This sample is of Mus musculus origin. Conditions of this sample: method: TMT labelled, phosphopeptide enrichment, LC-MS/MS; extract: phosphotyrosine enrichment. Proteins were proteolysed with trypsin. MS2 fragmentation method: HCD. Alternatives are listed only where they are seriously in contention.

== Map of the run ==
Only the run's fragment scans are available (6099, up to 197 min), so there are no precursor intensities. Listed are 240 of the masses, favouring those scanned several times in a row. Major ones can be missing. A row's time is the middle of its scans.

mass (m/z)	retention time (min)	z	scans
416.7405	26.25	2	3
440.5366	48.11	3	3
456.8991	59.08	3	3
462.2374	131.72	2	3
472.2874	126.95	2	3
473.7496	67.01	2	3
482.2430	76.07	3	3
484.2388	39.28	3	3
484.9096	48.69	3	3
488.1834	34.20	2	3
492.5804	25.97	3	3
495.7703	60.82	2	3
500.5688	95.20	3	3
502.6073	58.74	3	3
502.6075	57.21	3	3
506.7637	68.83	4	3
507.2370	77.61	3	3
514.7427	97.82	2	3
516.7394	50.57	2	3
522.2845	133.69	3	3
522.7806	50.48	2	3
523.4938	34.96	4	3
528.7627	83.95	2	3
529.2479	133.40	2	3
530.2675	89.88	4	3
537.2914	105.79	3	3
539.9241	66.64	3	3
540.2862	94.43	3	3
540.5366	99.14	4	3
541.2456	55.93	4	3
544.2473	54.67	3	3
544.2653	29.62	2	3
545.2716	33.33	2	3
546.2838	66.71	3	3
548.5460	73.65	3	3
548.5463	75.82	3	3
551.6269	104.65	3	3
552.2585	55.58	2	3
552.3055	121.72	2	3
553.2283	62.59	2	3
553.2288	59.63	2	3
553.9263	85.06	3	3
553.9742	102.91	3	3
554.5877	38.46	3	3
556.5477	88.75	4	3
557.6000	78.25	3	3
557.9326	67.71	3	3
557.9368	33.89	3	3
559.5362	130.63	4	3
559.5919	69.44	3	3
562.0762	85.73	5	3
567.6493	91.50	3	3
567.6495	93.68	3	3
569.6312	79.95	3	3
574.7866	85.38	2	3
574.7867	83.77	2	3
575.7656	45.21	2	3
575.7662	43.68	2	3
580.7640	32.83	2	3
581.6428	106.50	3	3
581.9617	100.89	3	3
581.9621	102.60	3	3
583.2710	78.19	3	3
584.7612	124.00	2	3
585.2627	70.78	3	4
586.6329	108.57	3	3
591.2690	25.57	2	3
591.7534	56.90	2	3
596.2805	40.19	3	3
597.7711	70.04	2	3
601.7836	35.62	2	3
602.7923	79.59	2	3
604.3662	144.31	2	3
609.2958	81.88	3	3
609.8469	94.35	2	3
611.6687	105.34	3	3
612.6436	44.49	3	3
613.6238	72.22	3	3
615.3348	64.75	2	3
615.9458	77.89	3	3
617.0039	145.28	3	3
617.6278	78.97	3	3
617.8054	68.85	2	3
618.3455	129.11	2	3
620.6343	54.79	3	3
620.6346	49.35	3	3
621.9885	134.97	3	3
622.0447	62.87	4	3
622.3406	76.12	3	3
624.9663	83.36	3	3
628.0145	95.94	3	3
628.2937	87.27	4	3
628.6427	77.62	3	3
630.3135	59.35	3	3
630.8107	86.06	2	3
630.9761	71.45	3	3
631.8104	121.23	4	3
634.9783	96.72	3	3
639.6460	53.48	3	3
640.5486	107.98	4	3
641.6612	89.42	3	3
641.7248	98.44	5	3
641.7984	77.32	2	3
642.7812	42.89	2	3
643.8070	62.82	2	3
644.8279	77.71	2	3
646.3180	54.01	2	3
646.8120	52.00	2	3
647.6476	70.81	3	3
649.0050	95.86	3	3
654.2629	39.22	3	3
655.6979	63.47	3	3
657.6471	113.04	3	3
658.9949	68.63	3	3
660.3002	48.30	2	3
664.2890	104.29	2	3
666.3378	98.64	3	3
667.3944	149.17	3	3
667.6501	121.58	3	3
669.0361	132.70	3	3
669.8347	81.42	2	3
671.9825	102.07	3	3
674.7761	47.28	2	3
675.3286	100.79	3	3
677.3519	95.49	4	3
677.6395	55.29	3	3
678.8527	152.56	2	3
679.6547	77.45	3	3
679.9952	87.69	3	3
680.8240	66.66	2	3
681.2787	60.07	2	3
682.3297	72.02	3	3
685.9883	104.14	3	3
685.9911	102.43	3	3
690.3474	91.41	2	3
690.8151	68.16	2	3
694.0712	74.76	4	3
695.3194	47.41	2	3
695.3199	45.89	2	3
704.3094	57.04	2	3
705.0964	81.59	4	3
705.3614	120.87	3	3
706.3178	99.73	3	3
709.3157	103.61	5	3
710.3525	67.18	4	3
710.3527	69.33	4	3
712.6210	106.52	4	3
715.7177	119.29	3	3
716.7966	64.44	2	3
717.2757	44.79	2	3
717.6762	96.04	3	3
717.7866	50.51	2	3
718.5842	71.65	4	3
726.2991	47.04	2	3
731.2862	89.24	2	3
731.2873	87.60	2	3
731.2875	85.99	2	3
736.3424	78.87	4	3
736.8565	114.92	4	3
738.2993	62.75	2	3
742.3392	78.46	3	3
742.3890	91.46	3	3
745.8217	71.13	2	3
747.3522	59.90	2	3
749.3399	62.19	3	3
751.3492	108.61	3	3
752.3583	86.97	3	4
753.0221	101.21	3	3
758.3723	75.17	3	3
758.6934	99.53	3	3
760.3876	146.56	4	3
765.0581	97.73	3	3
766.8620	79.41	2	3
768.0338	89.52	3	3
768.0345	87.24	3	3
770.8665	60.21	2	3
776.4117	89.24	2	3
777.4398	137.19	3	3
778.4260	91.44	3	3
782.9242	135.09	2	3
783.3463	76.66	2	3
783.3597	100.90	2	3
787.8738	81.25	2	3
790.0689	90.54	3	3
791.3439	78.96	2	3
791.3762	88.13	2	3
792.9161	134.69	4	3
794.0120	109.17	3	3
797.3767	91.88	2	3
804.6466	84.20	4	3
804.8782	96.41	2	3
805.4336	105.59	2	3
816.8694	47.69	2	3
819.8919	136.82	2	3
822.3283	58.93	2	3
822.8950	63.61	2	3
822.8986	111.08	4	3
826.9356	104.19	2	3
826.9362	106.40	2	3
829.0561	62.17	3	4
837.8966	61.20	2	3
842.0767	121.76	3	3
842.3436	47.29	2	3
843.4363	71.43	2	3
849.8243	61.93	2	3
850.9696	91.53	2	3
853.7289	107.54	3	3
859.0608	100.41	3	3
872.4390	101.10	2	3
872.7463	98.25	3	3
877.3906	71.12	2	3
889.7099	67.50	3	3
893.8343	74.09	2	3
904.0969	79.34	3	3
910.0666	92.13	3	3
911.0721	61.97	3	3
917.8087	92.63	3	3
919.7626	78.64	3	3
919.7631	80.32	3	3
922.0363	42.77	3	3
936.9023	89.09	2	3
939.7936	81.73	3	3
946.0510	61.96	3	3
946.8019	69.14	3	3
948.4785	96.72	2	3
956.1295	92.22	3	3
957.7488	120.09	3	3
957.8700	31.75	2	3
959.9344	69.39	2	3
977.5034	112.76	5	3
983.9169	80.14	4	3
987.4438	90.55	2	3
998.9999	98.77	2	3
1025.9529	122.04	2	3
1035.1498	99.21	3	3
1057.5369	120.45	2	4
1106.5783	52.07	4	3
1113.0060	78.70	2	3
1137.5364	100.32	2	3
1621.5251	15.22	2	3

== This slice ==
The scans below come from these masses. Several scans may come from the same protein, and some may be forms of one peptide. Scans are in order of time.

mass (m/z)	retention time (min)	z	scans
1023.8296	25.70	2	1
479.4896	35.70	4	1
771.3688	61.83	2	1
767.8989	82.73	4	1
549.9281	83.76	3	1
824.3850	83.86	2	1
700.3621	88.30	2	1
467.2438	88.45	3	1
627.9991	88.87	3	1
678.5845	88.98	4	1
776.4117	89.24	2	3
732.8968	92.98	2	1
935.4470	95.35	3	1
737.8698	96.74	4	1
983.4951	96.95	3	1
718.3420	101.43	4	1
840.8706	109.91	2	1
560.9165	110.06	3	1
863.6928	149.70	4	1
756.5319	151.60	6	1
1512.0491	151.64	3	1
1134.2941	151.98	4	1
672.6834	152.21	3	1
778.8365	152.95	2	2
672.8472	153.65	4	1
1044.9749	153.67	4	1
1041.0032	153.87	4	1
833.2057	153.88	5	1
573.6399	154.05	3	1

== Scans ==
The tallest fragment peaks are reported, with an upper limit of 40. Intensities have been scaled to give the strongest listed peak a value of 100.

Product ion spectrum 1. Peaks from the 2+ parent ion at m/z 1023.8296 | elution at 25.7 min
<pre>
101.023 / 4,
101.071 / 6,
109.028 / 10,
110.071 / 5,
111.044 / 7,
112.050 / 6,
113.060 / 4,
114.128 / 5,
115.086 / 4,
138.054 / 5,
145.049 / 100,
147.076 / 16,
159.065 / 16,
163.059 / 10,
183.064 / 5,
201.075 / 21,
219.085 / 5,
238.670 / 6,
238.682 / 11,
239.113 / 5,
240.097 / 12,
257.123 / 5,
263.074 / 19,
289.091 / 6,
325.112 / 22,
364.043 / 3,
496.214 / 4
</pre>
What each peak is: none
Putative peptide: no reliable match

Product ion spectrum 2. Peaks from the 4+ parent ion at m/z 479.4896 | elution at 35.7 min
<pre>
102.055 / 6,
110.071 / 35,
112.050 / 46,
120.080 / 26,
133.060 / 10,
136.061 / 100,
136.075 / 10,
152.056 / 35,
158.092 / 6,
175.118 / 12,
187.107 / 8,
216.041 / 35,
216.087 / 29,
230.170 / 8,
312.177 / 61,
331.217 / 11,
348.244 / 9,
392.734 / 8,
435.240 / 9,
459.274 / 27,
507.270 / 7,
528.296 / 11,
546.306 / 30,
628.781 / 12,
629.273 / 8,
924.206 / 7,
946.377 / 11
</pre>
What each peak is:
175.118  y1 +R
312.177  y2 +H
507.270  y6^2+
628.781  y7^2+ +Y[Phospho]
331.217  b1 +[TMT6plex]-T
459.274  b2 +Q
546.306  b3 +S
158.092  y1-NH3
528.296  b3-H2O
110.071  immonium H
136.075  immonium Y
216.041  immonium Y(ph)
230.170  intact tag
Putative peptide: [TMT6plex]-TQSIY[Phospho]DDK[TMT6plex]NHR, 99%

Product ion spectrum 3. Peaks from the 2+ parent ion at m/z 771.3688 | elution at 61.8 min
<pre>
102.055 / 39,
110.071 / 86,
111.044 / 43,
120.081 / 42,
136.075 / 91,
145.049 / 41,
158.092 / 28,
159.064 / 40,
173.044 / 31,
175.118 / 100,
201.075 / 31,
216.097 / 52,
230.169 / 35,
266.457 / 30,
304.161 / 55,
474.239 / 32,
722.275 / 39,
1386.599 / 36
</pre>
What each peak is: none
Putative peptide: not identified

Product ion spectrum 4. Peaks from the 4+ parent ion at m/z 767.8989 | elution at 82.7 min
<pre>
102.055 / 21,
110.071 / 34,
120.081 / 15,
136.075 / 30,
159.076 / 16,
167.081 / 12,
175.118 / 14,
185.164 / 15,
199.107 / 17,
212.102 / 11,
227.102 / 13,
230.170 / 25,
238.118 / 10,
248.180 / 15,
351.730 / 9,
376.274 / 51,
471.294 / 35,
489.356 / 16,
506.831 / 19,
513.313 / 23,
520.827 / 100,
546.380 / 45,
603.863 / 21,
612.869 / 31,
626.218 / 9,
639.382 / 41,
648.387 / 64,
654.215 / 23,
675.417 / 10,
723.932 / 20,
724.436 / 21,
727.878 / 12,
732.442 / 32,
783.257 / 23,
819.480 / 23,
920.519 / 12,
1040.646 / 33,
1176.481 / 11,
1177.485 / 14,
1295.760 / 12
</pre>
What each peak is:
376.274  y1 +K[TMT6plex]
489.356  y2 +L
546.380  y3 +G
675.417  y4 +E
732.442  y5 +G
819.480  y6 +S
920.519  y7 +T
351.730  b2^2+ +[TMT6plex]-K[TMT6plex]D
471.294  b5^2+ +APA
1040.646  b6 +V
520.827  b6^2+
612.869  b8^2+ +PS
1295.760  b9 +A
648.387  b9^2+
603.863  b8-H2O^2+
639.382  b9-H2O^2+
159.076  SA internal
654.215  PPSY[Phospho]E internal
783.257  PPSY[Phospho]EE internal
102.055  immonium E
136.075  immonium Y
230.170  intact tag
Putative peptide: [TMT6plex]-K[TMT6plex]DAPAVPSAPPSY[Phospho]EEATSGEGLK[TMT6plex], 85% or [TMT6plex]-K[TMT6plex]DAPAVPSAPPS[Phospho]YEEATSGEGLK[TMT6plex], 10%
The site of the modification is ambiguous.

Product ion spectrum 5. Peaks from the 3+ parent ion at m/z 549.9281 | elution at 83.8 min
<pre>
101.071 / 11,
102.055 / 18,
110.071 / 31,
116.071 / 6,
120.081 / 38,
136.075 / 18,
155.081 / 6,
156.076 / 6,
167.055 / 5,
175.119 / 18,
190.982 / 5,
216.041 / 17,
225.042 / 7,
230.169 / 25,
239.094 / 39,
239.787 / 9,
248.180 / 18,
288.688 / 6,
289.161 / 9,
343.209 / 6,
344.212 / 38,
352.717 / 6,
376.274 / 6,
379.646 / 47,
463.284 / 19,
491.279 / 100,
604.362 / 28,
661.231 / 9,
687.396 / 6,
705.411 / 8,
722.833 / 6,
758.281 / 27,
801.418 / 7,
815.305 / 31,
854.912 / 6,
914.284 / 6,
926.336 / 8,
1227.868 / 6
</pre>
What each peak is:
175.119  y1 +R
289.161  y2 +N
661.231  y4 +Y[Phospho]E
758.281  y5 +P
379.646  y5^2+
815.305  y6 +G
344.212  b1 +[TMT6plex]-N
491.279  b2 +F
604.362  b3 +I
705.411  b4 +T
926.336  y7-NH3
687.396  b4-H2O
463.284  a2
155.081  GP internal
101.071  immonium Q
102.055  immonium E
120.081  immonium F
136.075  immonium Y
216.041  immonium Y(ph)
230.169  intact tag
Putative peptide: [TMT6plex]-NFITQGPY[Phospho]ENR, 99%

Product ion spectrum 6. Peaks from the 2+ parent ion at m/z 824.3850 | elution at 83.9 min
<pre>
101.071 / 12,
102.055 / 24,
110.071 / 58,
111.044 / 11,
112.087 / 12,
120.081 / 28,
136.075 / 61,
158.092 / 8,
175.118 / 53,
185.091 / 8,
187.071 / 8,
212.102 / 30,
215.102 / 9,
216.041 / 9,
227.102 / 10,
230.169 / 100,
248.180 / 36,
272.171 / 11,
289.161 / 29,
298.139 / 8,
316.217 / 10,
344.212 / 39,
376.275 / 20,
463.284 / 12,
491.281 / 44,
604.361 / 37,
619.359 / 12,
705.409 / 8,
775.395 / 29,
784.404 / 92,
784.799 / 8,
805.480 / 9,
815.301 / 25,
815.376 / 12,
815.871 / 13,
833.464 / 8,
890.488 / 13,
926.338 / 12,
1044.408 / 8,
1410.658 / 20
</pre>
Same neutral mass as scan 5, at another charge and at about the same time. Shared peaks include that scan's b1, b2, b3, b4, y1, y2 and y6.
What each peak is:
175.118  y1 +R
289.161  y2 +N
815.301  y6
1044.408  y8 +TQ
344.212  b1 +[TMT6plex]-N
491.281  b2 +F
604.361  b3 +I
705.409  b4 +T
833.464  b5 +Q
890.488  b6 +G
158.092  y1-NH3
926.338  y7-NH3
316.217  a1
463.284  a2
775.395  p-H3PO4^2+
815.376  p-H2O^2+
815.871  p-NH3^2+
101.071  immonium Q
102.055  immonium E
112.087  immonium R-NH3
120.081  immonium F
136.075  immonium Y
216.041  immonium Y(ph)
230.169  intact tag
Putative peptide: [TMT6plex]-NFITQGPY[Phospho]ENR, 99%

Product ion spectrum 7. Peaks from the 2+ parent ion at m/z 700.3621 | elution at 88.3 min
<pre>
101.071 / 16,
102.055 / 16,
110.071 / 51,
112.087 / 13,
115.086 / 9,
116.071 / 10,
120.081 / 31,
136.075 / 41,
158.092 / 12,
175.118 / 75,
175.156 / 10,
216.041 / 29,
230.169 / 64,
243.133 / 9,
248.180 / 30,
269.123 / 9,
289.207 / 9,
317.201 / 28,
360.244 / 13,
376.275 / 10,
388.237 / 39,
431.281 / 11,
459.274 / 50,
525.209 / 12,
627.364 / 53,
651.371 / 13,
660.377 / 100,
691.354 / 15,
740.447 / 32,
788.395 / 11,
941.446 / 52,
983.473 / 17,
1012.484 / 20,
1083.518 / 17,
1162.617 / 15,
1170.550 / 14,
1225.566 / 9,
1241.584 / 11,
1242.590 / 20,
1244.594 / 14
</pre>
What each peak is:
175.118  y1 +R
941.446  y7
1012.484  y8 +A
1083.518  y9 +A
317.201  b1 +[TMT6plex]-S
388.237  b2 +A
459.274  b3 +A
627.364  b5 +PA
740.447  b6 +I
983.473  b7 +Y[Phospho]
158.092  y1-NH3
289.207  a1
360.244  a2
431.281  a3
651.371  p-H3PO4^2+
691.354  p-H2O^2+
243.133  LE internal
525.209  PAIY[Phospho] internal
102.055  immonium E
112.087  immonium R-NH3
136.075  immonium Y
216.041  immonium Y(ph)
230.169  intact tag
Putative peptide: [TMT6plex]-SAAPAIY[Phospho]LER, 99%

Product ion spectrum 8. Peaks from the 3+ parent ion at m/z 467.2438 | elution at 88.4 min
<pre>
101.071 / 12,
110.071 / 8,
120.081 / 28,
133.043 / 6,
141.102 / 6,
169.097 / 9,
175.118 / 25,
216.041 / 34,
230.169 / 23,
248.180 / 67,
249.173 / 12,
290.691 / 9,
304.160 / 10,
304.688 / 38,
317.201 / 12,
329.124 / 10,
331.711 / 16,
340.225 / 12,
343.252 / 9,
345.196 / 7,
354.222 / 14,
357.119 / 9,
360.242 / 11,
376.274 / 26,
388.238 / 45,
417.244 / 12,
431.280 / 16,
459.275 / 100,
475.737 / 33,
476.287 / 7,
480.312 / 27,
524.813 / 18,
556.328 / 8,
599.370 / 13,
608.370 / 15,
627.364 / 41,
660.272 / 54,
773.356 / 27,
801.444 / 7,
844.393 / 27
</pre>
Same neutral mass as scan 7, in a different charge state and at about the same time. Shared peaks include scan 7's b1, b2, b3, b5 and y1.
What each peak is:
175.118  y1 +R
304.160  y2 +E
417.244  y3 +L
660.272  y4 +Y[Phospho]
773.356  y5 +I
844.393  y6 +A
317.201  b1 +[TMT6plex]-S
388.238  b2 +A
459.275  b3 +A
556.328  b4 +P
627.364  b5 +A
360.242  a2
431.280  a3
599.370  a5
141.102  AP-CO internal
169.097  AP internal
329.124  IY[Phospho]-CO internal
357.119  IY[Phospho] internal
216.041  immonium Y(ph)
230.169  intact tag
Putative peptide: [TMT6plex]-SAAPAIY[Phospho]LER, 99%

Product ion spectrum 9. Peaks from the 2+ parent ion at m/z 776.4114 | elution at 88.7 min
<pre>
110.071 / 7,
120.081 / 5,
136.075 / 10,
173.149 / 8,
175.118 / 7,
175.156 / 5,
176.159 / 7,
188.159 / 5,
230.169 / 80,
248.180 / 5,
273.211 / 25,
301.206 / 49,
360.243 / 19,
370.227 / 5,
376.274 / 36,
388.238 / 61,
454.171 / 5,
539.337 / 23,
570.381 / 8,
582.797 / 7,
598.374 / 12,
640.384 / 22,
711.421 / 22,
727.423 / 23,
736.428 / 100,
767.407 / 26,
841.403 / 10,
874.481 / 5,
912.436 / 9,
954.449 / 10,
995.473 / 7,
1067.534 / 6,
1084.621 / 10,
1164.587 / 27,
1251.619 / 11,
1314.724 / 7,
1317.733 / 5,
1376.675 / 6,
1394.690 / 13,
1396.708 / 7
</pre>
What each peak is:
376.274  y1 +K[TMT6plex]
539.337  y2 +Y
640.384  y3 +T
711.421  y4 +A
954.449  y5 +Y[Phospho]
1067.534  y6 +L
1164.587  y7 +P
582.797  y7^2+
1251.619  y8 +S
301.206  b1 +[TMT6plex]-A
388.238  b2 +S
598.374  b4 +PL
841.403  b5 +Y[Phospho]
912.436  b6 +A
370.227  b2-H2O
995.473  b7-H2O
273.211  a1
360.243  a2
570.381  a4
727.423  p-H3PO4^2+
767.407  p-H2O^2+
454.171  PLY[Phospho] internal
136.075  immonium Y
230.169  intact tag
Putative peptide: [TMT6plex]-ASPLY[Phospho]ATYK[TMT6plex], 99%

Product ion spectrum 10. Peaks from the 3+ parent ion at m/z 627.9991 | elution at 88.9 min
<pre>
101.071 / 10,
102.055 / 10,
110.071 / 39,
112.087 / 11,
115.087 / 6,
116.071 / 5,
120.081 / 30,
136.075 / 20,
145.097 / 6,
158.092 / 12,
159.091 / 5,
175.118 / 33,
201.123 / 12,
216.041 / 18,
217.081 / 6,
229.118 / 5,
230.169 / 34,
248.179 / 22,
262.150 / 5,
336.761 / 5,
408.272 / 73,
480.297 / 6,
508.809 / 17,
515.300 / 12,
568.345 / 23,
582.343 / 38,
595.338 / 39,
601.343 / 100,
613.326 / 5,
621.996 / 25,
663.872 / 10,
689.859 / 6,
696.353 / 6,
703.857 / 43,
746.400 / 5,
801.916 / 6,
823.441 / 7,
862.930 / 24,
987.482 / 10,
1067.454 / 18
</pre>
What each peak is:
175.118  y1 +R
262.150  y2 +S
1067.454  y9
408.272  b3^2+ +[TMT6plex]-K[TMT6plex]LD
480.297  b5^2+ +SG
508.809  b6^2+ +G
582.343  b7^2+ +F
703.857  b8^2+ +Y[Phospho]
158.092  y1-NH3
801.916  b10-H2O^2+
595.338  p-H3PO4^3+
621.996  p-H2O^3+
201.123  LD-CO internal
229.118  LD internal
112.087  immonium R-NH3
120.081  immonium F
136.075  immonium Y
216.041  immonium Y(ph)
230.169  intact tag
Putative peptide: [TMT6plex]-K[TMT6plex]LDSGGFY[Phospho]ITSR, 98%

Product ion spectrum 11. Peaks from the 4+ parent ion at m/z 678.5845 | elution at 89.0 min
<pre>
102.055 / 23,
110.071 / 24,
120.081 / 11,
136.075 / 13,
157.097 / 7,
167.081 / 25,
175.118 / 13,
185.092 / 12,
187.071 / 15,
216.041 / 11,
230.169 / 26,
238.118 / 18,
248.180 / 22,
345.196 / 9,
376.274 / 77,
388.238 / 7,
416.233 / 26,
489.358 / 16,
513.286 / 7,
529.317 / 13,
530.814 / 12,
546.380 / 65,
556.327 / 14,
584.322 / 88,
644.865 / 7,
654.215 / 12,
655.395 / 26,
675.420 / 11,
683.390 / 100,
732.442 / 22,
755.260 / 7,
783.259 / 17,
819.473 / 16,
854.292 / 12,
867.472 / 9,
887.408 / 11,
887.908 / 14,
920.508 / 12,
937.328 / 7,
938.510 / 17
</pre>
Relative to scan 4, this peptide measures about 357.26 Da lighter. Recurring here: scan 4's y1, y2, y3, y4, y5 and y6. Moved by the same mass: that scan's b6 to 683.390 (b5 here), b9 to 938.510 (b8 here).
What each peak is:
376.274  y1 +K[TMT6plex]
489.358  y2 +L
546.380  y3 +G
675.420  y4 +E
732.442  y5 +G
819.473  y6 +S
887.408  y14^2+
345.196  b1 +[TMT6plex]-D
416.233  b2 +A
513.286  b3 +P
584.322  b4 +A
683.390  b5 +V
867.472  b7 +PS
938.510  b8 +A
388.238  a2
556.327  a4
655.395  a5
157.097  PS-CO internal
167.081  PS-H2O internal
185.092  PS internal
187.071  GE internal
654.215  PPSY[Phospho]E internal
783.259  PPSY[Phospho]EE internal
102.055  immonium E
136.075  immonium Y
216.041  immonium Y(ph)
230.169  intact tag
887.908  y14^2+ iso1
Putative peptide: [TMT6plex]-DAPAVPSAPPSY[Phospho]EEATSGEGLK[TMT6plex], 60% or [TMT6plex]-DAPAVPSAPPSYEEAT[Phospho]SGEGLK[TMT6plex], 20% or [TMT6plex]-DAPAVPSAPPS[Phospho]YEEATSGEGLK[TMT6plex], 15%
The site of the modification is ambiguous.

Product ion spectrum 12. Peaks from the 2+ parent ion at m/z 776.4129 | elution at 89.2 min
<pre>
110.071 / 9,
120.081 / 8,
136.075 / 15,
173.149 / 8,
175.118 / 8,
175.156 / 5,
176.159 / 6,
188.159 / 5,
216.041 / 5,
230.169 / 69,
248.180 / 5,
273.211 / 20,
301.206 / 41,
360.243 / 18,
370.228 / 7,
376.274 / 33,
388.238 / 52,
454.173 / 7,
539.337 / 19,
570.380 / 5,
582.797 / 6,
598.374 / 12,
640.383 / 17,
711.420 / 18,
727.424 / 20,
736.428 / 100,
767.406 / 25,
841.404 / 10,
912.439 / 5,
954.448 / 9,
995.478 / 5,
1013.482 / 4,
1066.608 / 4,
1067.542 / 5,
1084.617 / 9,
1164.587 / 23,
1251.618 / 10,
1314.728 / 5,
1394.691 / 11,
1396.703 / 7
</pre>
The same precursor as scan 9. The peaks in common include scan 9's y2, y3, y4, y5, y6, y7, y7^2+ and y8.
What each peak is:
376.274  y1 +K[TMT6plex]
539.337  y2 +Y
640.383  y3 +T
711.420  y4 +A
954.448  y5 +Y[Phospho]
1067.542  y6 +L
1164.587  y7 +P
582.797  y7^2+
1251.618  y8 +S
301.206  b1 +[TMT6plex]-A
388.238  b2 +S
598.374  b4 +PL
841.404  b5 +Y[Phospho]
912.439  b6 +A
1013.482  b7 +T
370.228  b2-H2O
995.478  b7-H2O
273.211  a1
360.243  a2
570.380  a4
727.424  p-H3PO4^2+
767.406  p-H2O^2+
454.173  PLY[Phospho] internal
136.075  immonium Y
216.041  immonium Y(ph)
230.169  intact tag
Putative peptide: [TMT6plex]-ASPLY[Phospho]ATYK[TMT6plex], 99%

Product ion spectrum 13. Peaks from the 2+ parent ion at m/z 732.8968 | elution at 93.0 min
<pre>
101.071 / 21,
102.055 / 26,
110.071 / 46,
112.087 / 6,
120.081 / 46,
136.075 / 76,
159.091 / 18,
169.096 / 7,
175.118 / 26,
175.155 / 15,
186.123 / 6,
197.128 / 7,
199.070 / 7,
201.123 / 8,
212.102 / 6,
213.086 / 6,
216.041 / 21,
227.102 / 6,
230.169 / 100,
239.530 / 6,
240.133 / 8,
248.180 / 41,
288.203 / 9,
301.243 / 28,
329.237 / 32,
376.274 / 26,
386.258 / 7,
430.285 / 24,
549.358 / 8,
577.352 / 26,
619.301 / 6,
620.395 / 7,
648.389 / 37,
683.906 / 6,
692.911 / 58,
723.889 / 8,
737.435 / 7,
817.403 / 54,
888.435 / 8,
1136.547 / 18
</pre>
What each peak is:
376.274  y1 +K[TMT6plex]
619.301  y2 +Y[Phospho]
817.403  y4 +PT
888.435  y5 +A
1136.547  y7 +TF
329.237  b1 +[TMT6plex]-V
430.285  b2 +T
577.352  b3 +F
648.389  b4 +A
301.243  a1
549.358  a3
620.395  a4
683.906  p-H3PO4^2+
723.889  p-H2O^2+
169.096  AP internal
120.081  immonium F
136.075  immonium Y
216.041  immonium Y(ph)
230.169  intact tag
Putative peptide: [TMT6plex]-VTFAPTY[Phospho]K[TMT6plex], 99%

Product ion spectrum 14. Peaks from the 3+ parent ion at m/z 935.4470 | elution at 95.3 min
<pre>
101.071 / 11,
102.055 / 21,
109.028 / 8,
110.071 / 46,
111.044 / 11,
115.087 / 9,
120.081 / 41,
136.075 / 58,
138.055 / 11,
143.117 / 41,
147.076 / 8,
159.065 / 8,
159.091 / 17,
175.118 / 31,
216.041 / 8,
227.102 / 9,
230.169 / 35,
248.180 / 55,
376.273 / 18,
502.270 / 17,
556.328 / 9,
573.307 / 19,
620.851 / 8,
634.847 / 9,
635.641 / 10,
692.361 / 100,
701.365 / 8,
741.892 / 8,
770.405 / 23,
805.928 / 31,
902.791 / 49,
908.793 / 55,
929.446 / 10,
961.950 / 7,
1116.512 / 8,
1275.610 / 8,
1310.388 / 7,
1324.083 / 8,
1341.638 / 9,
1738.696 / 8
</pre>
What each peak is:
175.118  y1 +R
502.270  y6
573.307  y7 +A
701.365  y8 +Q
634.847  b9^2+
692.361  b10^2+ +D
741.892  b11^2+ +V
770.405  b12^2+ +G
805.928  b13^2+ +A
1116.512  b17^2+
961.950  b15-H2O^2+
902.791  p-H3PO4^3+
929.446  p-H2O^3+
101.071  immonium Q
102.055  immonium E
136.075  immonium Y
159.091  immonium W
216.041  immonium Y(ph)
230.169  intact tag
Putative peptide: [TMT6plex]-GQWRPVSVEDVGAY[Phospho]SYQAGAAAGR, 65% or [TMT6plex]-GQWRPVSVEDVGAYSY[Phospho]QAGAAAGR, 20%
The site of the modification is ambiguous.

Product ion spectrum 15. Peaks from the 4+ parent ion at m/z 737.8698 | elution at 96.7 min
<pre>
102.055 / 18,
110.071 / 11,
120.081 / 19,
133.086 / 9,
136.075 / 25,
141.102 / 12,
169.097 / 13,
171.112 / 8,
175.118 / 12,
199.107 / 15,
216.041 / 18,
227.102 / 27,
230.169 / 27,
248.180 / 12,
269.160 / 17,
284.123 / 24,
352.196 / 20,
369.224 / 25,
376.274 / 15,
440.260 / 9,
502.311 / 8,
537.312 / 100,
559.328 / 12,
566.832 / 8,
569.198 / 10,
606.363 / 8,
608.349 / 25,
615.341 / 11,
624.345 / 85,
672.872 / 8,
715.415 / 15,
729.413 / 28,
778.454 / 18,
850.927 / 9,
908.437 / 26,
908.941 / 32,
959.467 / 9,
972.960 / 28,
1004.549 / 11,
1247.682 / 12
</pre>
What each peak is:
175.118  y1 +R
369.224  y3 +PP
440.260  y4 +A
537.312  y5 +P
269.160  y5^2+
608.349  y6 +A
778.454  y8 +GL
1004.549  y10 +PE
559.328  b3 +[TMT6plex]-LTD
502.311  b5^2+ +SK[TMT6plex]
566.832  b6^2+ +E
1247.682  b7 +D
624.345  b7^2+
672.872  b8^2+ +P
729.413  b9^2+ +I
850.927  b10^2+ +Y[Phospho]
908.437  b11^2+ +D
972.960  b12^2+ +E
352.196  y3-NH3
615.341  b7-H2O^2+
141.102  AP-CO internal
169.097  AP internal
171.112  GL internal
199.107  EP-CO internal
227.102  EP internal
284.123  PEG internal
569.198  DPIY[Phospho] internal
102.055  immonium E
136.075  immonium Y
216.041  immonium Y(ph)
230.169  intact tag
908.941  b11^2+ iso1
Putative peptide: [TMT6plex]-LTDSK[TMT6plex]EDPIY[Phospho]DEPEGLAPAPPR, 99%

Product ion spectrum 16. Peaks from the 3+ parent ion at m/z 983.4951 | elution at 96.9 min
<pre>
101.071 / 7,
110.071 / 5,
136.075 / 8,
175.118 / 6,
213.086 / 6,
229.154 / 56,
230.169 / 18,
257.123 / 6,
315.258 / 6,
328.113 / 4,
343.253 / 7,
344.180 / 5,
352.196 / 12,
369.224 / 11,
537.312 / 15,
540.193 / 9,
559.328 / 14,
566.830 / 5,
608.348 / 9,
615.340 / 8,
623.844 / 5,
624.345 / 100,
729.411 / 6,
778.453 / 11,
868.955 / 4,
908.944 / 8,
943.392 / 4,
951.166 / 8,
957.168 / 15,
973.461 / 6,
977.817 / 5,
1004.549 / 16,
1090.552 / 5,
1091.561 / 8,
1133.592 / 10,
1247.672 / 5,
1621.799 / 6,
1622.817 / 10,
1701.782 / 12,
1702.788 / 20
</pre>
The same neutral mass as scan 15, at another charge and at about the same time. Shared peaks include that scan's b7^2+, b9^2+, y1, y3, y5, y6, y8 and y10.
What each peak is:
175.118  y1 +R
369.224  y3 +PP
537.312  y5 +PA
608.348  y6 +A
778.453  y8 +GL
1004.549  y10 +PE
1133.592  y11 +E
1701.782  y15
343.253  b1 +[TMT6plex]-L
559.328  b3 +TD
566.830  b6^2+ +SK[TMT6plex]E
1247.672  b7 +D
624.345  b7^2+
729.411  b9^2+ +PI
352.196  y3-NH3
615.340  b7-H2O^2+
315.258  a1
977.817  p-NH3^3+
213.086  DP internal
136.075  immonium Y
230.169  intact tag
1702.788  y15 iso1
Putative peptide: [TMT6plex]-LTDSK[TMT6plex]EDPIY[Phospho]DEPEGLAPAPPR, 99%

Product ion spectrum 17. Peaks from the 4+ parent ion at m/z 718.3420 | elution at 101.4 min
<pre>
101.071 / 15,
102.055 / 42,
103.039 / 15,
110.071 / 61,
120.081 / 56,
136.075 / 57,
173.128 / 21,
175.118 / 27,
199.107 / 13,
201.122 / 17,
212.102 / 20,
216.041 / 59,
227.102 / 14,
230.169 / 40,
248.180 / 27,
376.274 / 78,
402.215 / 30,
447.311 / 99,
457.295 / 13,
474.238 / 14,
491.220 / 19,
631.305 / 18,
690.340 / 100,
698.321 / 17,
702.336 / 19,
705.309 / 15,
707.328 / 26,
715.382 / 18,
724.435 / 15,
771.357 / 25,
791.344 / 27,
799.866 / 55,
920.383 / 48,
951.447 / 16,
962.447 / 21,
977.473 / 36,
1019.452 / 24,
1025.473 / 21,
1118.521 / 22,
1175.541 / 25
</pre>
What each peak is:
376.274  y1 +K[TMT6plex]
447.311  y2 +A
690.340  y3 +Y[Phospho]
402.215  y4^2+ +L
474.238  b2 +[TMT6plex]-ED
791.344  b5 +GME
920.383  b6 +E
1019.452  b7 +V
1118.521  b8 +V
1175.541  b9 +G
707.328  b11^2+ +HT
771.357  b12^2+ +Q
799.866  b13^2+ +G
962.447  b16^2+ +PLD
698.321  b11-H2O^2+
1025.473  b18-H2O^2+
173.128  SL-CO internal
201.122  SL internal
101.071  immonium Q
102.055  immonium E
110.071  immonium H
136.075  immonium Y
216.041  immonium Y(ph)
230.169  intact tag
Putative peptide: [TMT6plex]-EDGMEEVVGHTQGPLDGSLY[Phospho]AK[TMT6plex], 99%

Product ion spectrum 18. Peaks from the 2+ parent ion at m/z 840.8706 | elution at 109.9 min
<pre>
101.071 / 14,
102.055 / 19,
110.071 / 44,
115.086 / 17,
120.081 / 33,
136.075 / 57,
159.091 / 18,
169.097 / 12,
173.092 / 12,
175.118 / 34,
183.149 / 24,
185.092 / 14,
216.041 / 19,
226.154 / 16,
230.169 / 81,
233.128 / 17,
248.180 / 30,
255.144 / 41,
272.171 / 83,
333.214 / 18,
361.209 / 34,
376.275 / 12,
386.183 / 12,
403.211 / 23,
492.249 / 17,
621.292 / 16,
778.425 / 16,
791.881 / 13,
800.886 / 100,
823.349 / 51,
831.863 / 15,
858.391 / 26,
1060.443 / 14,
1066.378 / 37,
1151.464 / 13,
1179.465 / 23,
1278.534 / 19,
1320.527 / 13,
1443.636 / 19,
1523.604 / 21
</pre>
What each peak is:
175.118  y1 +R
272.171  y2 +P
403.211  y3 +M
858.391  y6 +Y[Phospho]IV
1060.443  y8 +SD
1320.527  y10 +ME
361.209  b1 +[TMT6plex]-M
492.249  b2 +M
621.292  b3 +E
823.349  b5 +SD
1066.378  b6 +Y[Phospho]
1179.465  b7 +I
1278.534  b8 +V
255.144  y2-NH3
386.183  y3-NH3
333.214  a1
1151.464  a7
791.881  p-H3PO4^2+
831.863  p-H2O^2+
102.055  immonium E
136.075  immonium Y
216.041  immonium Y(ph)
230.169  intact tag
Putative peptide: [TMT6plex]-MMESDY[Phospho]IVMPR, 99%

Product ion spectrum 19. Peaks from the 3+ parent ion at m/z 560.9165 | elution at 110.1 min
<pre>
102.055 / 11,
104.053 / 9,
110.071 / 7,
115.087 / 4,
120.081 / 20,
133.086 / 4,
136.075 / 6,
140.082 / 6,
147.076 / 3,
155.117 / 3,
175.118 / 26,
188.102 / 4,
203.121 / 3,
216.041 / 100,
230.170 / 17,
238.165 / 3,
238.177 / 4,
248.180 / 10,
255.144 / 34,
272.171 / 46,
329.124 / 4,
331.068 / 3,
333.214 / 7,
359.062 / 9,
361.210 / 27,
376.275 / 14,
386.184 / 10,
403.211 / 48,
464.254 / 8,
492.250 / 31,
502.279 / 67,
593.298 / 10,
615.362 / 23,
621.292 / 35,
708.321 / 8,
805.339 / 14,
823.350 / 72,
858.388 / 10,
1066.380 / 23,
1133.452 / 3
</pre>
The same neutral mass as scan 18, in a different charge state and at about the same time. Recurring here: scan 18's b2, b3, b5, b6, y1, y2, y3 and y6.
What each peak is:
175.118  y1 +R
272.171  y2 +P
403.211  y3 +M
502.279  y4 +V
615.362  y5 +I
858.388  y6 +Y[Phospho]
361.210  b1 +[TMT6plex]-M
492.250  b2 +M
621.292  b3 +E
708.321  b4 +S
823.350  b5 +D
1066.380  b6 +Y[Phospho]
255.144  y2-NH3
386.184  y3-NH3
805.339  b5-H2O
333.214  a1
464.254  a2
593.298  a3
331.068  DY[Phospho]-CO internal
359.062  DY[Phospho] internal
102.055  immonium E
104.053  immonium M
136.075  immonium Y
216.041  immonium Y(ph)
230.170  intact tag
Putative peptide: [TMT6plex]-MMESDY[Phospho]IVMPR, 99%

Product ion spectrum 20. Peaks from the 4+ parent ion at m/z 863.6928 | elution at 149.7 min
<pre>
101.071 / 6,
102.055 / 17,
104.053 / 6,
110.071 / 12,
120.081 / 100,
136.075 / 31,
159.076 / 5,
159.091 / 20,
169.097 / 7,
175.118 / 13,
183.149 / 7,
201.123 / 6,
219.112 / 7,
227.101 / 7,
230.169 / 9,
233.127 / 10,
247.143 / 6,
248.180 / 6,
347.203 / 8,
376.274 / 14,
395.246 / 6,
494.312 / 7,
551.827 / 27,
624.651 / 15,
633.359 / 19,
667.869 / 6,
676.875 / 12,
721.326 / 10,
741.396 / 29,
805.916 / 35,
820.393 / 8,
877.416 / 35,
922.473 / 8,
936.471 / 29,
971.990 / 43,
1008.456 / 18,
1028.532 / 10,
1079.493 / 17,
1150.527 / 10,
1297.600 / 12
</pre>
What each peak is:
175.118  y1 +R
347.203  y3 +TA
721.326  y6 +NME
820.393  y7 +V
877.416  y8 +G
1008.456  y9 +M
1079.493  y10 +A
1150.527  y11 +A
1297.600  y12 +F
395.246  b3^2+ +[TMT6plex]-SK[TMT6plex]D
494.312  b5^2+ +VV
551.827  b6^2+ +D
633.359  b7^2+ +Y
676.875  b8^2+ +S
741.396  b9^2+ +E
805.916  b10^2+ +E
936.471  b12^2+ +NF
971.990  b13^2+ +A
1028.532  b14^2+ +I
667.869  b8-H2O^2+
219.112  FA internal
247.143  VF internal
102.055  immonium E
104.053  immonium M
120.081  immonium F
136.075  immonium Y
230.169  intact tag
Putative peptide: [TMT6plex]-SK[TMT6plex]DVVDYSEENFAIVFAAMGVNMETAR, 90%

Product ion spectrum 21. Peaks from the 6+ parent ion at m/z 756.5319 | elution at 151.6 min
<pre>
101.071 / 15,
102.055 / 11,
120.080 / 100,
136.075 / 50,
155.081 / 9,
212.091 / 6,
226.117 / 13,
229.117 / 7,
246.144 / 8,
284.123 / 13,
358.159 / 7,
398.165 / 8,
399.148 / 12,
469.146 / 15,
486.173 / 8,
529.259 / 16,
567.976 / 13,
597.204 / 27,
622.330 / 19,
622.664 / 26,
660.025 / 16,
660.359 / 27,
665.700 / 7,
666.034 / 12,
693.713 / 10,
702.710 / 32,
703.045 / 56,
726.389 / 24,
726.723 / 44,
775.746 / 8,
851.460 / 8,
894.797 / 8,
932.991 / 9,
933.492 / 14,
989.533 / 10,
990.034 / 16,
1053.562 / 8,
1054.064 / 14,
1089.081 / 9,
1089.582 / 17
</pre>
What each peak is:
246.144  y2 +NL
529.259  y5 +PGE
851.460  b10^2+
567.976  b10^3+
932.991  b11^2+ +Y
622.330  b11^3+
989.533  b12^2+ +L
660.025  b12^3+
1053.562  b13^2+ +Q
702.710  b13^3+
1089.081  b14^2+ +A
726.389  b14^3+
229.117  y2-NH3
358.159  y3-NH3
155.081  PG internal
226.117  PQ internal
284.123  PGE internal
398.165  PGEN internal
469.146  PQY[Phospho] internal
597.204  PQY[Phospho]Q internal
101.071  immonium Q
102.055  immonium E
120.080  immonium F
136.075  immonium Y
622.664  b11^3+ iso1
660.359  b12^3+ iso1
703.045  b13^3+ iso1
726.723  b14^3+ iso1
933.492  b11^2+ iso1
990.034  b12^2+ iso1
1054.064  b13^2+ iso1
1089.582  b14^2+ iso1
Putative peptide: [TMT6plex]-K[TMT6plex]EPEERPTFEYLQAFLEDYFTSTEPQY[Phospho]QPGENL, 30% or [TMT6plex]-K[TMT6plex]EPEERPTFEYLQAFLEDY[Phospho]FTSTEPQYQPGENL, 25%
The site of the modification is ambiguous.

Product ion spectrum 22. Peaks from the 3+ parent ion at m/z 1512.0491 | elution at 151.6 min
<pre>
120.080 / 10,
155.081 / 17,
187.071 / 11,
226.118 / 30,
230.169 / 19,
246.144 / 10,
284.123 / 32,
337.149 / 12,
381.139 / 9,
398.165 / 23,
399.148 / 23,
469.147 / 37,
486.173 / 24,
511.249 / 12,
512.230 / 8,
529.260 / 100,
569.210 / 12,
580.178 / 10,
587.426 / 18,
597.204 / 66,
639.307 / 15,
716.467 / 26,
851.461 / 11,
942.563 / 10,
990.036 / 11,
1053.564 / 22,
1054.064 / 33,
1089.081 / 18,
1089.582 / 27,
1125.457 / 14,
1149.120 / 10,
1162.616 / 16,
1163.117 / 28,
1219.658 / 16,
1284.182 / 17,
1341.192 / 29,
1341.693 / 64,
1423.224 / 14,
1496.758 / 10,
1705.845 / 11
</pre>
What each peak is:
246.144  y2 +NL
529.260  y5 +PGE
1125.457  y9
587.426  b1 +[TMT6plex]-K[TMT6plex]
716.467  b2 +E
942.563  b4 +PE
851.461  b10^2+
1053.564  b13^2+ +YLQ
1089.081  b14^2+ +A
1162.616  b15^2+ +F
1341.192  b18^2+ +LED
511.249  y5-H2O
512.230  y5-NH3
639.307  y6-H2O
284.123  PGE internal
398.165  PGEN internal
469.147  PQY[Phospho] internal
597.204  PQY[Phospho]Q internal
120.080  immonium F
230.169  intact tag
1054.064  b13^2+ iso1
1089.582  b14^2+ iso1
1163.117  b15^2+ iso1
1341.693  b18^2+ iso1
Putative peptide: [TMT6plex]-K[TMT6plex]EPEERPTFEYLQAFLEDYFTSTEPQY[Phospho]QPGENL, 85%

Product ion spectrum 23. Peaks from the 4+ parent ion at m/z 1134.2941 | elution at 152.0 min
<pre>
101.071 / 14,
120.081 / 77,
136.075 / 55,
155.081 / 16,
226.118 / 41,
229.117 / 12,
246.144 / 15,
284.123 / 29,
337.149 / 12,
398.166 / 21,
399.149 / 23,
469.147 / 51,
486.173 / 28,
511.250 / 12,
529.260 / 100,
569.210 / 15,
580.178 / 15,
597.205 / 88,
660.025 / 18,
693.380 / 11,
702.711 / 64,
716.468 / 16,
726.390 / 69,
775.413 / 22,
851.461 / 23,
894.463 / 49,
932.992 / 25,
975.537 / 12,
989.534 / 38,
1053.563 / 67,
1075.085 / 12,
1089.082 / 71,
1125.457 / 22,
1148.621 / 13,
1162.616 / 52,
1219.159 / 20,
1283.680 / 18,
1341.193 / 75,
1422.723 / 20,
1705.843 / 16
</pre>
Same neutral mass as scan 22, in a different charge state and at about the same time. The peaks in common include that scan's b10^2+, b13^2+, b14^2+, b15^2+, b18^2+, y2, y5 and y9.
What each peak is:
246.144  y2 +NL
529.260  y5 +PGE
1125.457  y9
716.468  b2 +[TMT6plex]-K[TMT6plex]E
851.461  b10^2+
932.992  b11^2+ +Y
989.534  b12^2+ +L
660.025  b12^3+
1053.563  b13^2+ +Q
702.711  b13^3+
1089.082  b14^2+ +A
726.390  b14^3+
1162.616  b15^2+ +F
775.413  b15^3+
1219.159  b16^2+ +L
1283.680  b17^2+ +E
1341.193  b18^2+ +D
894.463  b18^3+
1422.723  b19^2+ +Y
229.117  y2-NH3
511.250  y5-H2O
155.081  PG internal
226.118  PQ internal
284.123  PGE internal
398.166  PGEN internal
469.147  PQY[Phospho] internal
597.205  PQY[Phospho]Q internal
101.071  immonium Q
120.081  immonium F
136.075  immonium Y
Putative peptide: [TMT6plex]-K[TMT6plex]EPEERPTFEYLQAFLEDYFTSTEPQY[Phospho]QPGENL, 90%

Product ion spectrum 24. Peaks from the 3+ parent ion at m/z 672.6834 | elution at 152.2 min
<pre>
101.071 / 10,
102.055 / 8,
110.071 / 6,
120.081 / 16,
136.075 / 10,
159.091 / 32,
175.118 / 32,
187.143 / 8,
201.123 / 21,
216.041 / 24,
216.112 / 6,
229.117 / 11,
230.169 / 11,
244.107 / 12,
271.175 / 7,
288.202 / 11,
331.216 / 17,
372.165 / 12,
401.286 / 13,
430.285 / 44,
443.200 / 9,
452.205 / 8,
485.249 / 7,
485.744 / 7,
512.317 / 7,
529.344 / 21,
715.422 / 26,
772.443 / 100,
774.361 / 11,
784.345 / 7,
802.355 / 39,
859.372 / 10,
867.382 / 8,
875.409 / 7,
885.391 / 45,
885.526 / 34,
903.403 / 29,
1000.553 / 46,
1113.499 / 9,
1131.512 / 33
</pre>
What each peak is:
175.118  y1 +R
288.202  y2 +L
401.286  y3 +L
529.344  y4 +Q
715.422  y5 +W
772.443  y6 +G
885.526  y7 +I
1000.553  y8 +D
331.216  b1 +[TMT6plex]-T
430.285  b2 +V
802.355  b4 +Y[Phospho]E
903.403  b5 +T
1131.512  b7 +LD
271.175  y2-NH3
512.317  y4-NH3
784.345  b4-H2O
885.391  b5-H2O
1113.499  b7-H2O
774.361  a4
875.409  a5
201.123  LD-CO internal
216.112  GW-CO internal
229.117  LD internal
244.107  GW internal
372.165  GWQ internal
485.249  IGWQ internal
101.071  immonium Q
102.055  immonium E
136.075  immonium Y
159.091  immonium W
216.041  immonium Y(ph)
230.169  intact tag
Putative peptide: [TMT6plex]-TVY[Phospho]ETLDIGWQLLR, 99%

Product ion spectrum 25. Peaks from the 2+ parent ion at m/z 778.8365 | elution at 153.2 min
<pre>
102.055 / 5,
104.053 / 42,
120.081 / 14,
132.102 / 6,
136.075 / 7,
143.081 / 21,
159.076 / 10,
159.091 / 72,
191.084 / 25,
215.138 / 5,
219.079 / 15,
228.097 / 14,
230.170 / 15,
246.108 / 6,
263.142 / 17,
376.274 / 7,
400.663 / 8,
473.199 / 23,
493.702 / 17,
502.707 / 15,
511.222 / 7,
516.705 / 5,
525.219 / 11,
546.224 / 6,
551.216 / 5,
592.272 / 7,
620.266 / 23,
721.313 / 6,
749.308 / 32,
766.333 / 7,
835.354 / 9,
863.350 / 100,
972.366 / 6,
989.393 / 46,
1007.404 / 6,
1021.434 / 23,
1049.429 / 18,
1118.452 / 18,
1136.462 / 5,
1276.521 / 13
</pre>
What each peak is:
132.102  y1 +I
263.142  y2 +M
473.199  b1 +[TMT6plex]-Y[Phospho]
620.266  b2 +F
749.308  b3 +E
863.350  b4 +N
1049.429  b5 +W
1136.462  b6 +S
1118.452  b6-H2O
1276.521  b8-H2O
592.272  a2
721.313  a3
835.354  a4
1021.434  a5
159.076  SA internal
191.084  SM-CO internal
219.079  SM internal
228.097  SAS-H2O internal
246.108  SAS internal
102.055  immonium E
104.053  immonium M
120.081  immonium F
136.075  immonium Y
159.091  immonium W
230.170  intact tag
Putative peptide: [TMT6plex]-Y[Phospho]FENWSASMI, 99%

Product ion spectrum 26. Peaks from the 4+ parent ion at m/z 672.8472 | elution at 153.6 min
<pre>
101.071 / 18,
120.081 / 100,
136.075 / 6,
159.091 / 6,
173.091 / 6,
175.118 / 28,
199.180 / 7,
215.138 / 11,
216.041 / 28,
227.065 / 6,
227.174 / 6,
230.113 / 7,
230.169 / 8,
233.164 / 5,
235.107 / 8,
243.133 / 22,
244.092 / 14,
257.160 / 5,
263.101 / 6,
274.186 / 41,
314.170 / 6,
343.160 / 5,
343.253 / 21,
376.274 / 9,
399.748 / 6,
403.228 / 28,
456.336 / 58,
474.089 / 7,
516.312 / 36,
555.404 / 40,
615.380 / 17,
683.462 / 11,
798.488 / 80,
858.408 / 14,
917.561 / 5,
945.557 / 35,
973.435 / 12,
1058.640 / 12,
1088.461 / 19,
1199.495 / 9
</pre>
What each peak is:
175.118  y1 +R
274.186  y2 +V
403.228  y3 +E
516.312  y4 +L
615.380  y5 +V
858.408  y6 +Y[Phospho]
973.435  y7 +D
1088.461  y8 +D
343.253  b1 +[TMT6plex]-L
456.336  b2 +I
555.404  b3 +V
683.462  b4 +Q
798.488  b5 +D
945.557  b6 +F
1058.640  b7 +I
257.160  y2-NH3
1199.495  y9-NH3
917.561  a6
173.091  AT internal
199.180  IL-CO internal
215.138  LE-CO internal
227.174  IL internal
230.113  TQ internal
235.107  DF-CO internal
243.133  LE internal
244.092  QD internal
263.101  DF internal
314.170  LEA internal
343.160  VQD internal
474.089  DDY[Phospho] internal
101.071  immonium Q
120.081  immonium F
136.075  immonium Y
216.041  immonium Y(ph)
230.169  intact tag
Putative peptide: [TMT6plex]-LIVQDFILEATQDDY[Phospho]VLEVR, 99%

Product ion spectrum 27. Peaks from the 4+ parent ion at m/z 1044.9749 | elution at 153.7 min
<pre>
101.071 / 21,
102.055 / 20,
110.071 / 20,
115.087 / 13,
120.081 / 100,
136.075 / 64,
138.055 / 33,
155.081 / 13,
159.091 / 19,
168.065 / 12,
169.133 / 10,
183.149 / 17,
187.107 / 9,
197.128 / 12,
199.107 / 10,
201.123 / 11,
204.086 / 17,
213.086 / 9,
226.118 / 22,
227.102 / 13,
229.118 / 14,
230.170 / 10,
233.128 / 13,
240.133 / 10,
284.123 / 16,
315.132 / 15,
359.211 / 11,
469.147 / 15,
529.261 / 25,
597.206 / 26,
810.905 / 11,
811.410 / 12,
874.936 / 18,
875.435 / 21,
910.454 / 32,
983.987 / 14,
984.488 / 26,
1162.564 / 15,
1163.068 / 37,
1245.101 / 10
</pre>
What each peak is:
529.261  y5
359.211  b1 +[TMT6plex]-E
810.905  b11^2+
874.936  b12^2+ +Q
910.454  b13^2+ +A
983.987  b14^2+ +F
1162.564  b17^2+ +LED
229.118  y2-NH3
284.123  PGE internal
469.147  PQY[Phospho] internal
597.206  PQY[Phospho]Q internal
101.071  immonium Q
102.055  immonium E
120.081  immonium F
136.075  immonium Y
230.170  intact tag
811.410  b11^2+ iso1
875.435  b12^2+ iso1
984.488  b14^2+ iso1
1163.068  b17^2+ iso1
Putative peptide: [TMT6plex]-EPEERPTFEYLQAFLEDYFTSTEPQY[Phospho]QPGENL, 30% or [TMT6plex]-EPEERPTFEYLQAFLEDY[Phospho]FTSTEPQYQPGENL, 25%
The site of the modification is ambiguous.

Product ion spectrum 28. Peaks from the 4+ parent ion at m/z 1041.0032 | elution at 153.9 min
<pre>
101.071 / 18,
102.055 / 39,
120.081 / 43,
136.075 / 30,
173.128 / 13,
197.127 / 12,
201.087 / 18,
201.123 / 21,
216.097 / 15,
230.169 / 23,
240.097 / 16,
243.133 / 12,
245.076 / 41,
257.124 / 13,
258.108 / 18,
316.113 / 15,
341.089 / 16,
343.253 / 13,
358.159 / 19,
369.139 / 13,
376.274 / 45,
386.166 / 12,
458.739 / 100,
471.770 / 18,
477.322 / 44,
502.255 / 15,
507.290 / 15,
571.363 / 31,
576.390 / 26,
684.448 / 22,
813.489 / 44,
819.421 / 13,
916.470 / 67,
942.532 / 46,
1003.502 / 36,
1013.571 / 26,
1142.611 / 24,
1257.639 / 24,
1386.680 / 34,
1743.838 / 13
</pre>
What each peak is:
376.274  y1 +K[TMT6plex]
477.322  y2 +T
576.390  y3 +V
819.421  y4 +Y[Phospho]
916.470  y5 +P
458.739  y5^2+
1003.502  y6 +S
502.255  y6^2+
343.253  b1 +[TMT6plex]-I
571.363  b3 +ID
684.448  b4 +L
813.489  b5 +E
942.532  b6 +E
1013.571  b7 +A
1142.611  b8 +E
1257.639  b9 +D
1386.680  b10 +E
1743.838  b13 +IED
173.128  TV-CO internal
201.087  EA internal
201.123  TV internal
216.097  SQ internal
240.097  QE-H2O internal
243.133  LE internal
245.076  ED internal
257.124  QQ internal
258.108  QE internal
316.113  AED internal
341.089  PY[Phospho] internal
358.159  DLE internal
386.166  QQE internal
101.071  immonium Q
102.055  immonium E
136.075  immonium Y
230.169  intact tag
Putative peptide: [TMT6plex]-IIDLEEAEDEIEDIQQEITVLSQC[Carbamidomethyl]DSPY[Phospho]VTK[TMT6plex], 99%

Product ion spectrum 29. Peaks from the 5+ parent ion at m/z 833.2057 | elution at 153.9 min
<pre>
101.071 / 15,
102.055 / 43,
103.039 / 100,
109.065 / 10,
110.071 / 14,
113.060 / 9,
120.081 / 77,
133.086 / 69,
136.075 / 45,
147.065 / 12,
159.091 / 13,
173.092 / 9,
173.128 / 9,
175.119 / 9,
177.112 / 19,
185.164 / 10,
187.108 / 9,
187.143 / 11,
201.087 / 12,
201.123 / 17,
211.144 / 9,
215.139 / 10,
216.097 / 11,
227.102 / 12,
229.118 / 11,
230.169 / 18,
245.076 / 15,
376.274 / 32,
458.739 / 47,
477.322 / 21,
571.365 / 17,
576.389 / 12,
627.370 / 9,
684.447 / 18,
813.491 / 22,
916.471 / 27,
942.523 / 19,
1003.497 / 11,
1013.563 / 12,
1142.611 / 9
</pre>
What each peak is:
376.274  y1 +K[TMT6plex]
477.322  y2 +T
576.389  y3 +V
916.471  y5 +PY[Phospho]
458.739  y5^2+
1003.497  y6 +S
571.365  b3 +[TMT6plex]-IID
684.447  b4 +L
813.491  b5 +E
942.523  b6 +E
1013.563  b7 +A
1142.611  b8 +E
101.071  immonium Q
102.055  immonium E
136.075  immonium Y
230.169  intact tag
Putative peptide: [TMT6plex]-IIDLEEAEDEIEDIQQEITVLSQC[Carbamidomethyl]DSPY[Phospho]VTK[TMT6plex] at M+1, 80%

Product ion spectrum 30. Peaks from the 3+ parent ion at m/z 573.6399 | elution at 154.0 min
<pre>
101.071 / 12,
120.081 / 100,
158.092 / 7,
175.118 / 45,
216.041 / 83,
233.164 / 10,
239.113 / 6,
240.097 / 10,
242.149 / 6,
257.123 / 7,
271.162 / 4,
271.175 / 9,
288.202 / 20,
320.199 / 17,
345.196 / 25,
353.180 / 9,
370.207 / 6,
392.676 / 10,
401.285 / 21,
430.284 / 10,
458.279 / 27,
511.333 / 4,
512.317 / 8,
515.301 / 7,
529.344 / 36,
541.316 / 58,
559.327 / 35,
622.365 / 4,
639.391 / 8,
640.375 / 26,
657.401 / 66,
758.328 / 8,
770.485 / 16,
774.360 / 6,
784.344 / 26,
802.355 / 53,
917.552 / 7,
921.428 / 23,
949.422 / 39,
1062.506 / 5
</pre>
What each peak is:
175.118  y1 +R
288.202  y2 +L
401.285  y3 +L
529.344  y4 +Q
657.401  y5 +Q
770.485  y6 +I
917.552  y7 +F
345.196  b1 +[TMT6plex]-D
458.279  b2 +I
559.327  b3 +T
802.355  b4 +Y[Phospho]
949.422  b5 +F
1062.506  b6 +I
158.092  y1-NH3
271.175  y2-NH3
511.333  y4-H2O
512.317  y4-NH3
640.375  y5-NH3
541.316  b3-H2O
784.344  b4-H2O
430.284  a2
774.360  a4
921.428  a5
242.149  IQ internal
257.123  QQ internal
370.207  IQQ internal
101.071  immonium Q
120.081  immonium F
216.041  immonium Y(ph)
Putative peptide: [TMT6plex]-DITY[Phospho]FIQQLLR, 99%

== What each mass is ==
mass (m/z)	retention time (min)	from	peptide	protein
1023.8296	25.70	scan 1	unlabelled	-
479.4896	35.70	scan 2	[TMT6plex]-TQSIY[Phospho]DDK[TMT6plex]NHR	Slc1a2
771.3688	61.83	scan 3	unlabelled	-
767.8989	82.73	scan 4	[TMT6plex]-K[TMT6plex]DAPAVPSAPPSY[Phospho]EEATSGEGLK[TMT6plex] (site uncertain)	Faim2
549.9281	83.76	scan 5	[TMT6plex]-NFITQGPY[Phospho]ENR	Atp6v1b2 (or a close relative)
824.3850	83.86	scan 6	[TMT6plex]-NFITQGPY[Phospho]ENR	Atp6v1b2 (or a close relative)
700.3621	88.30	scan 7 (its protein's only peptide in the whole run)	[TMT6plex]-SAAPAIY[Phospho]LER	Lrrtm4 (rests on one peptide)
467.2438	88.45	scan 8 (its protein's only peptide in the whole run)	[TMT6plex]-SAAPAIY[Phospho]LER	Lrrtm4 (rests on one peptide)
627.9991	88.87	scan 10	[TMT6plex]-K[TMT6plex]LDSGGFY[Phospho]ITSR	Src
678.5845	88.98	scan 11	[TMT6plex]-DAPAVPSAPPSY[Phospho]EEATSGEGLK[TMT6plex] (site uncertain)	Faim2
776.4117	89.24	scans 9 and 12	[TMT6plex]-ASPLY[Phospho]ATYK[TMT6plex]	Begain
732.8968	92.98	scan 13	[TMT6plex]-VTFAPTY[Phospho]K[TMT6plex]	Synj1
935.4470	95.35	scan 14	[TMT6plex]-GQWRPVSVEDVGAY[Phospho]SYQAGAAAGR (site uncertain)	Begain
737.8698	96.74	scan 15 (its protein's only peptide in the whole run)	[TMT6plex]-LTDSK[TMT6plex]EDPIY[Phospho]DEPEGLAPAPPR	Dok1 (rests on one peptide)
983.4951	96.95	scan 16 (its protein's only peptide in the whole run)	[TMT6plex]-LTDSK[TMT6plex]EDPIY[Phospho]DEPEGLAPAPPR	Dok1 (rests on one peptide)
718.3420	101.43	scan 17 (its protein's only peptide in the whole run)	[TMT6plex]-EDGMEEVVGHTQGPLDGSLY[Phospho]AK[TMT6plex]	Tns1 (rests on one peptide)
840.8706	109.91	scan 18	[TMT6plex]-MMESDY[Phospho]IVMPR	Adgrb3
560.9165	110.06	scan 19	[TMT6plex]-MMESDY[Phospho]IVMPR	Adgrb3
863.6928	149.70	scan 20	[TMT6plex]-SK[TMT6plex]DVVDYSEENFAIVFAAMGVNMETAR	Atp6v1b2
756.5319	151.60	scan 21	[TMT6plex]-K[TMT6plex]EPEERPTFEYLQAFLEDYFTSTEPQY[Phospho]QPGENL (only a guess)	Src, if the peptide is right
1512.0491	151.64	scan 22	[TMT6plex]-K[TMT6plex]EPEERPTFEYLQAFLEDYFTSTEPQY[Phospho]QPGENL	Src
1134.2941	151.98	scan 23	[TMT6plex]-K[TMT6plex]EPEERPTFEYLQAFLEDYFTSTEPQY[Phospho]QPGENL	Src
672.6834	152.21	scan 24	[TMT6plex]-TVY[Phospho]ETLDIGWQLLR	Atp6v1b2
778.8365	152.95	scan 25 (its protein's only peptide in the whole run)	[TMT6plex]-Y[Phospho]FENWSASMI	Mtco2 (rests on one peptide)
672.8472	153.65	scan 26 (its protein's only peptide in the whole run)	[TMT6plex]-LIVQDFILEATQDDY[Phospho]VLEVR	Ptprz1 (rests on one peptide)
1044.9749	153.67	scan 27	[TMT6plex]-EPEERPTFEYLQAFLEDYFTSTEPQY[Phospho]QPGENL (only a guess)	Src, if the peptide is right
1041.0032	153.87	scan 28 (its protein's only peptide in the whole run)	[TMT6plex]-IIDLEEAEDEIEDIQQEITVLSQC[Carbamidomethyl]DSPY[Phospho]VTK[TMT6plex]	Stk24 (rests on one peptide)
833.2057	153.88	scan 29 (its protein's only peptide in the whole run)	[TMT6plex]-IIDLEEAEDEIEDIQQEITVLSQC[Carbamidomethyl]DSPY[Phospho]VTK[TMT6plex] at M+1 (uncertain)	Stk24, if the peptide is right (rests on one peptide)
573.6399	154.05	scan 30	[TMT6plex]-DITY[Phospho]FIQQLLR	Actr3 (or a close relative)

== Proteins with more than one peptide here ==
- Scans 4 and 11: 2 peptides of Protein lifeguard 2 (Faim2, Q8K097). These scans cover residues 27-49 of its 317 residues.
- Scans 5, 6, 20 and 24: 3 peptides of V-type proton ATPase subunit B, brain isoform (Atp6v1b2, P62814). These scans cover residues 216-242 and 461-485 of its 511 residues. 1 of the peptides could also come from a close relative.
- Scans 9, 12 and 14: 2 peptides of Brain-enriched guanylate kinase-associated protein (Begain, Q68EF6). These scans cover residues 415-438 and 472-480 of its 600 residues.
- Scans 10, 22 and 23: 2 peptides of Proto-oncogene tyrosine-protein kinase Src (Src, P05480). These scans cover residues 208-219 and 503-535 of its 535 residues. Scans 21 and 27 may belong here too.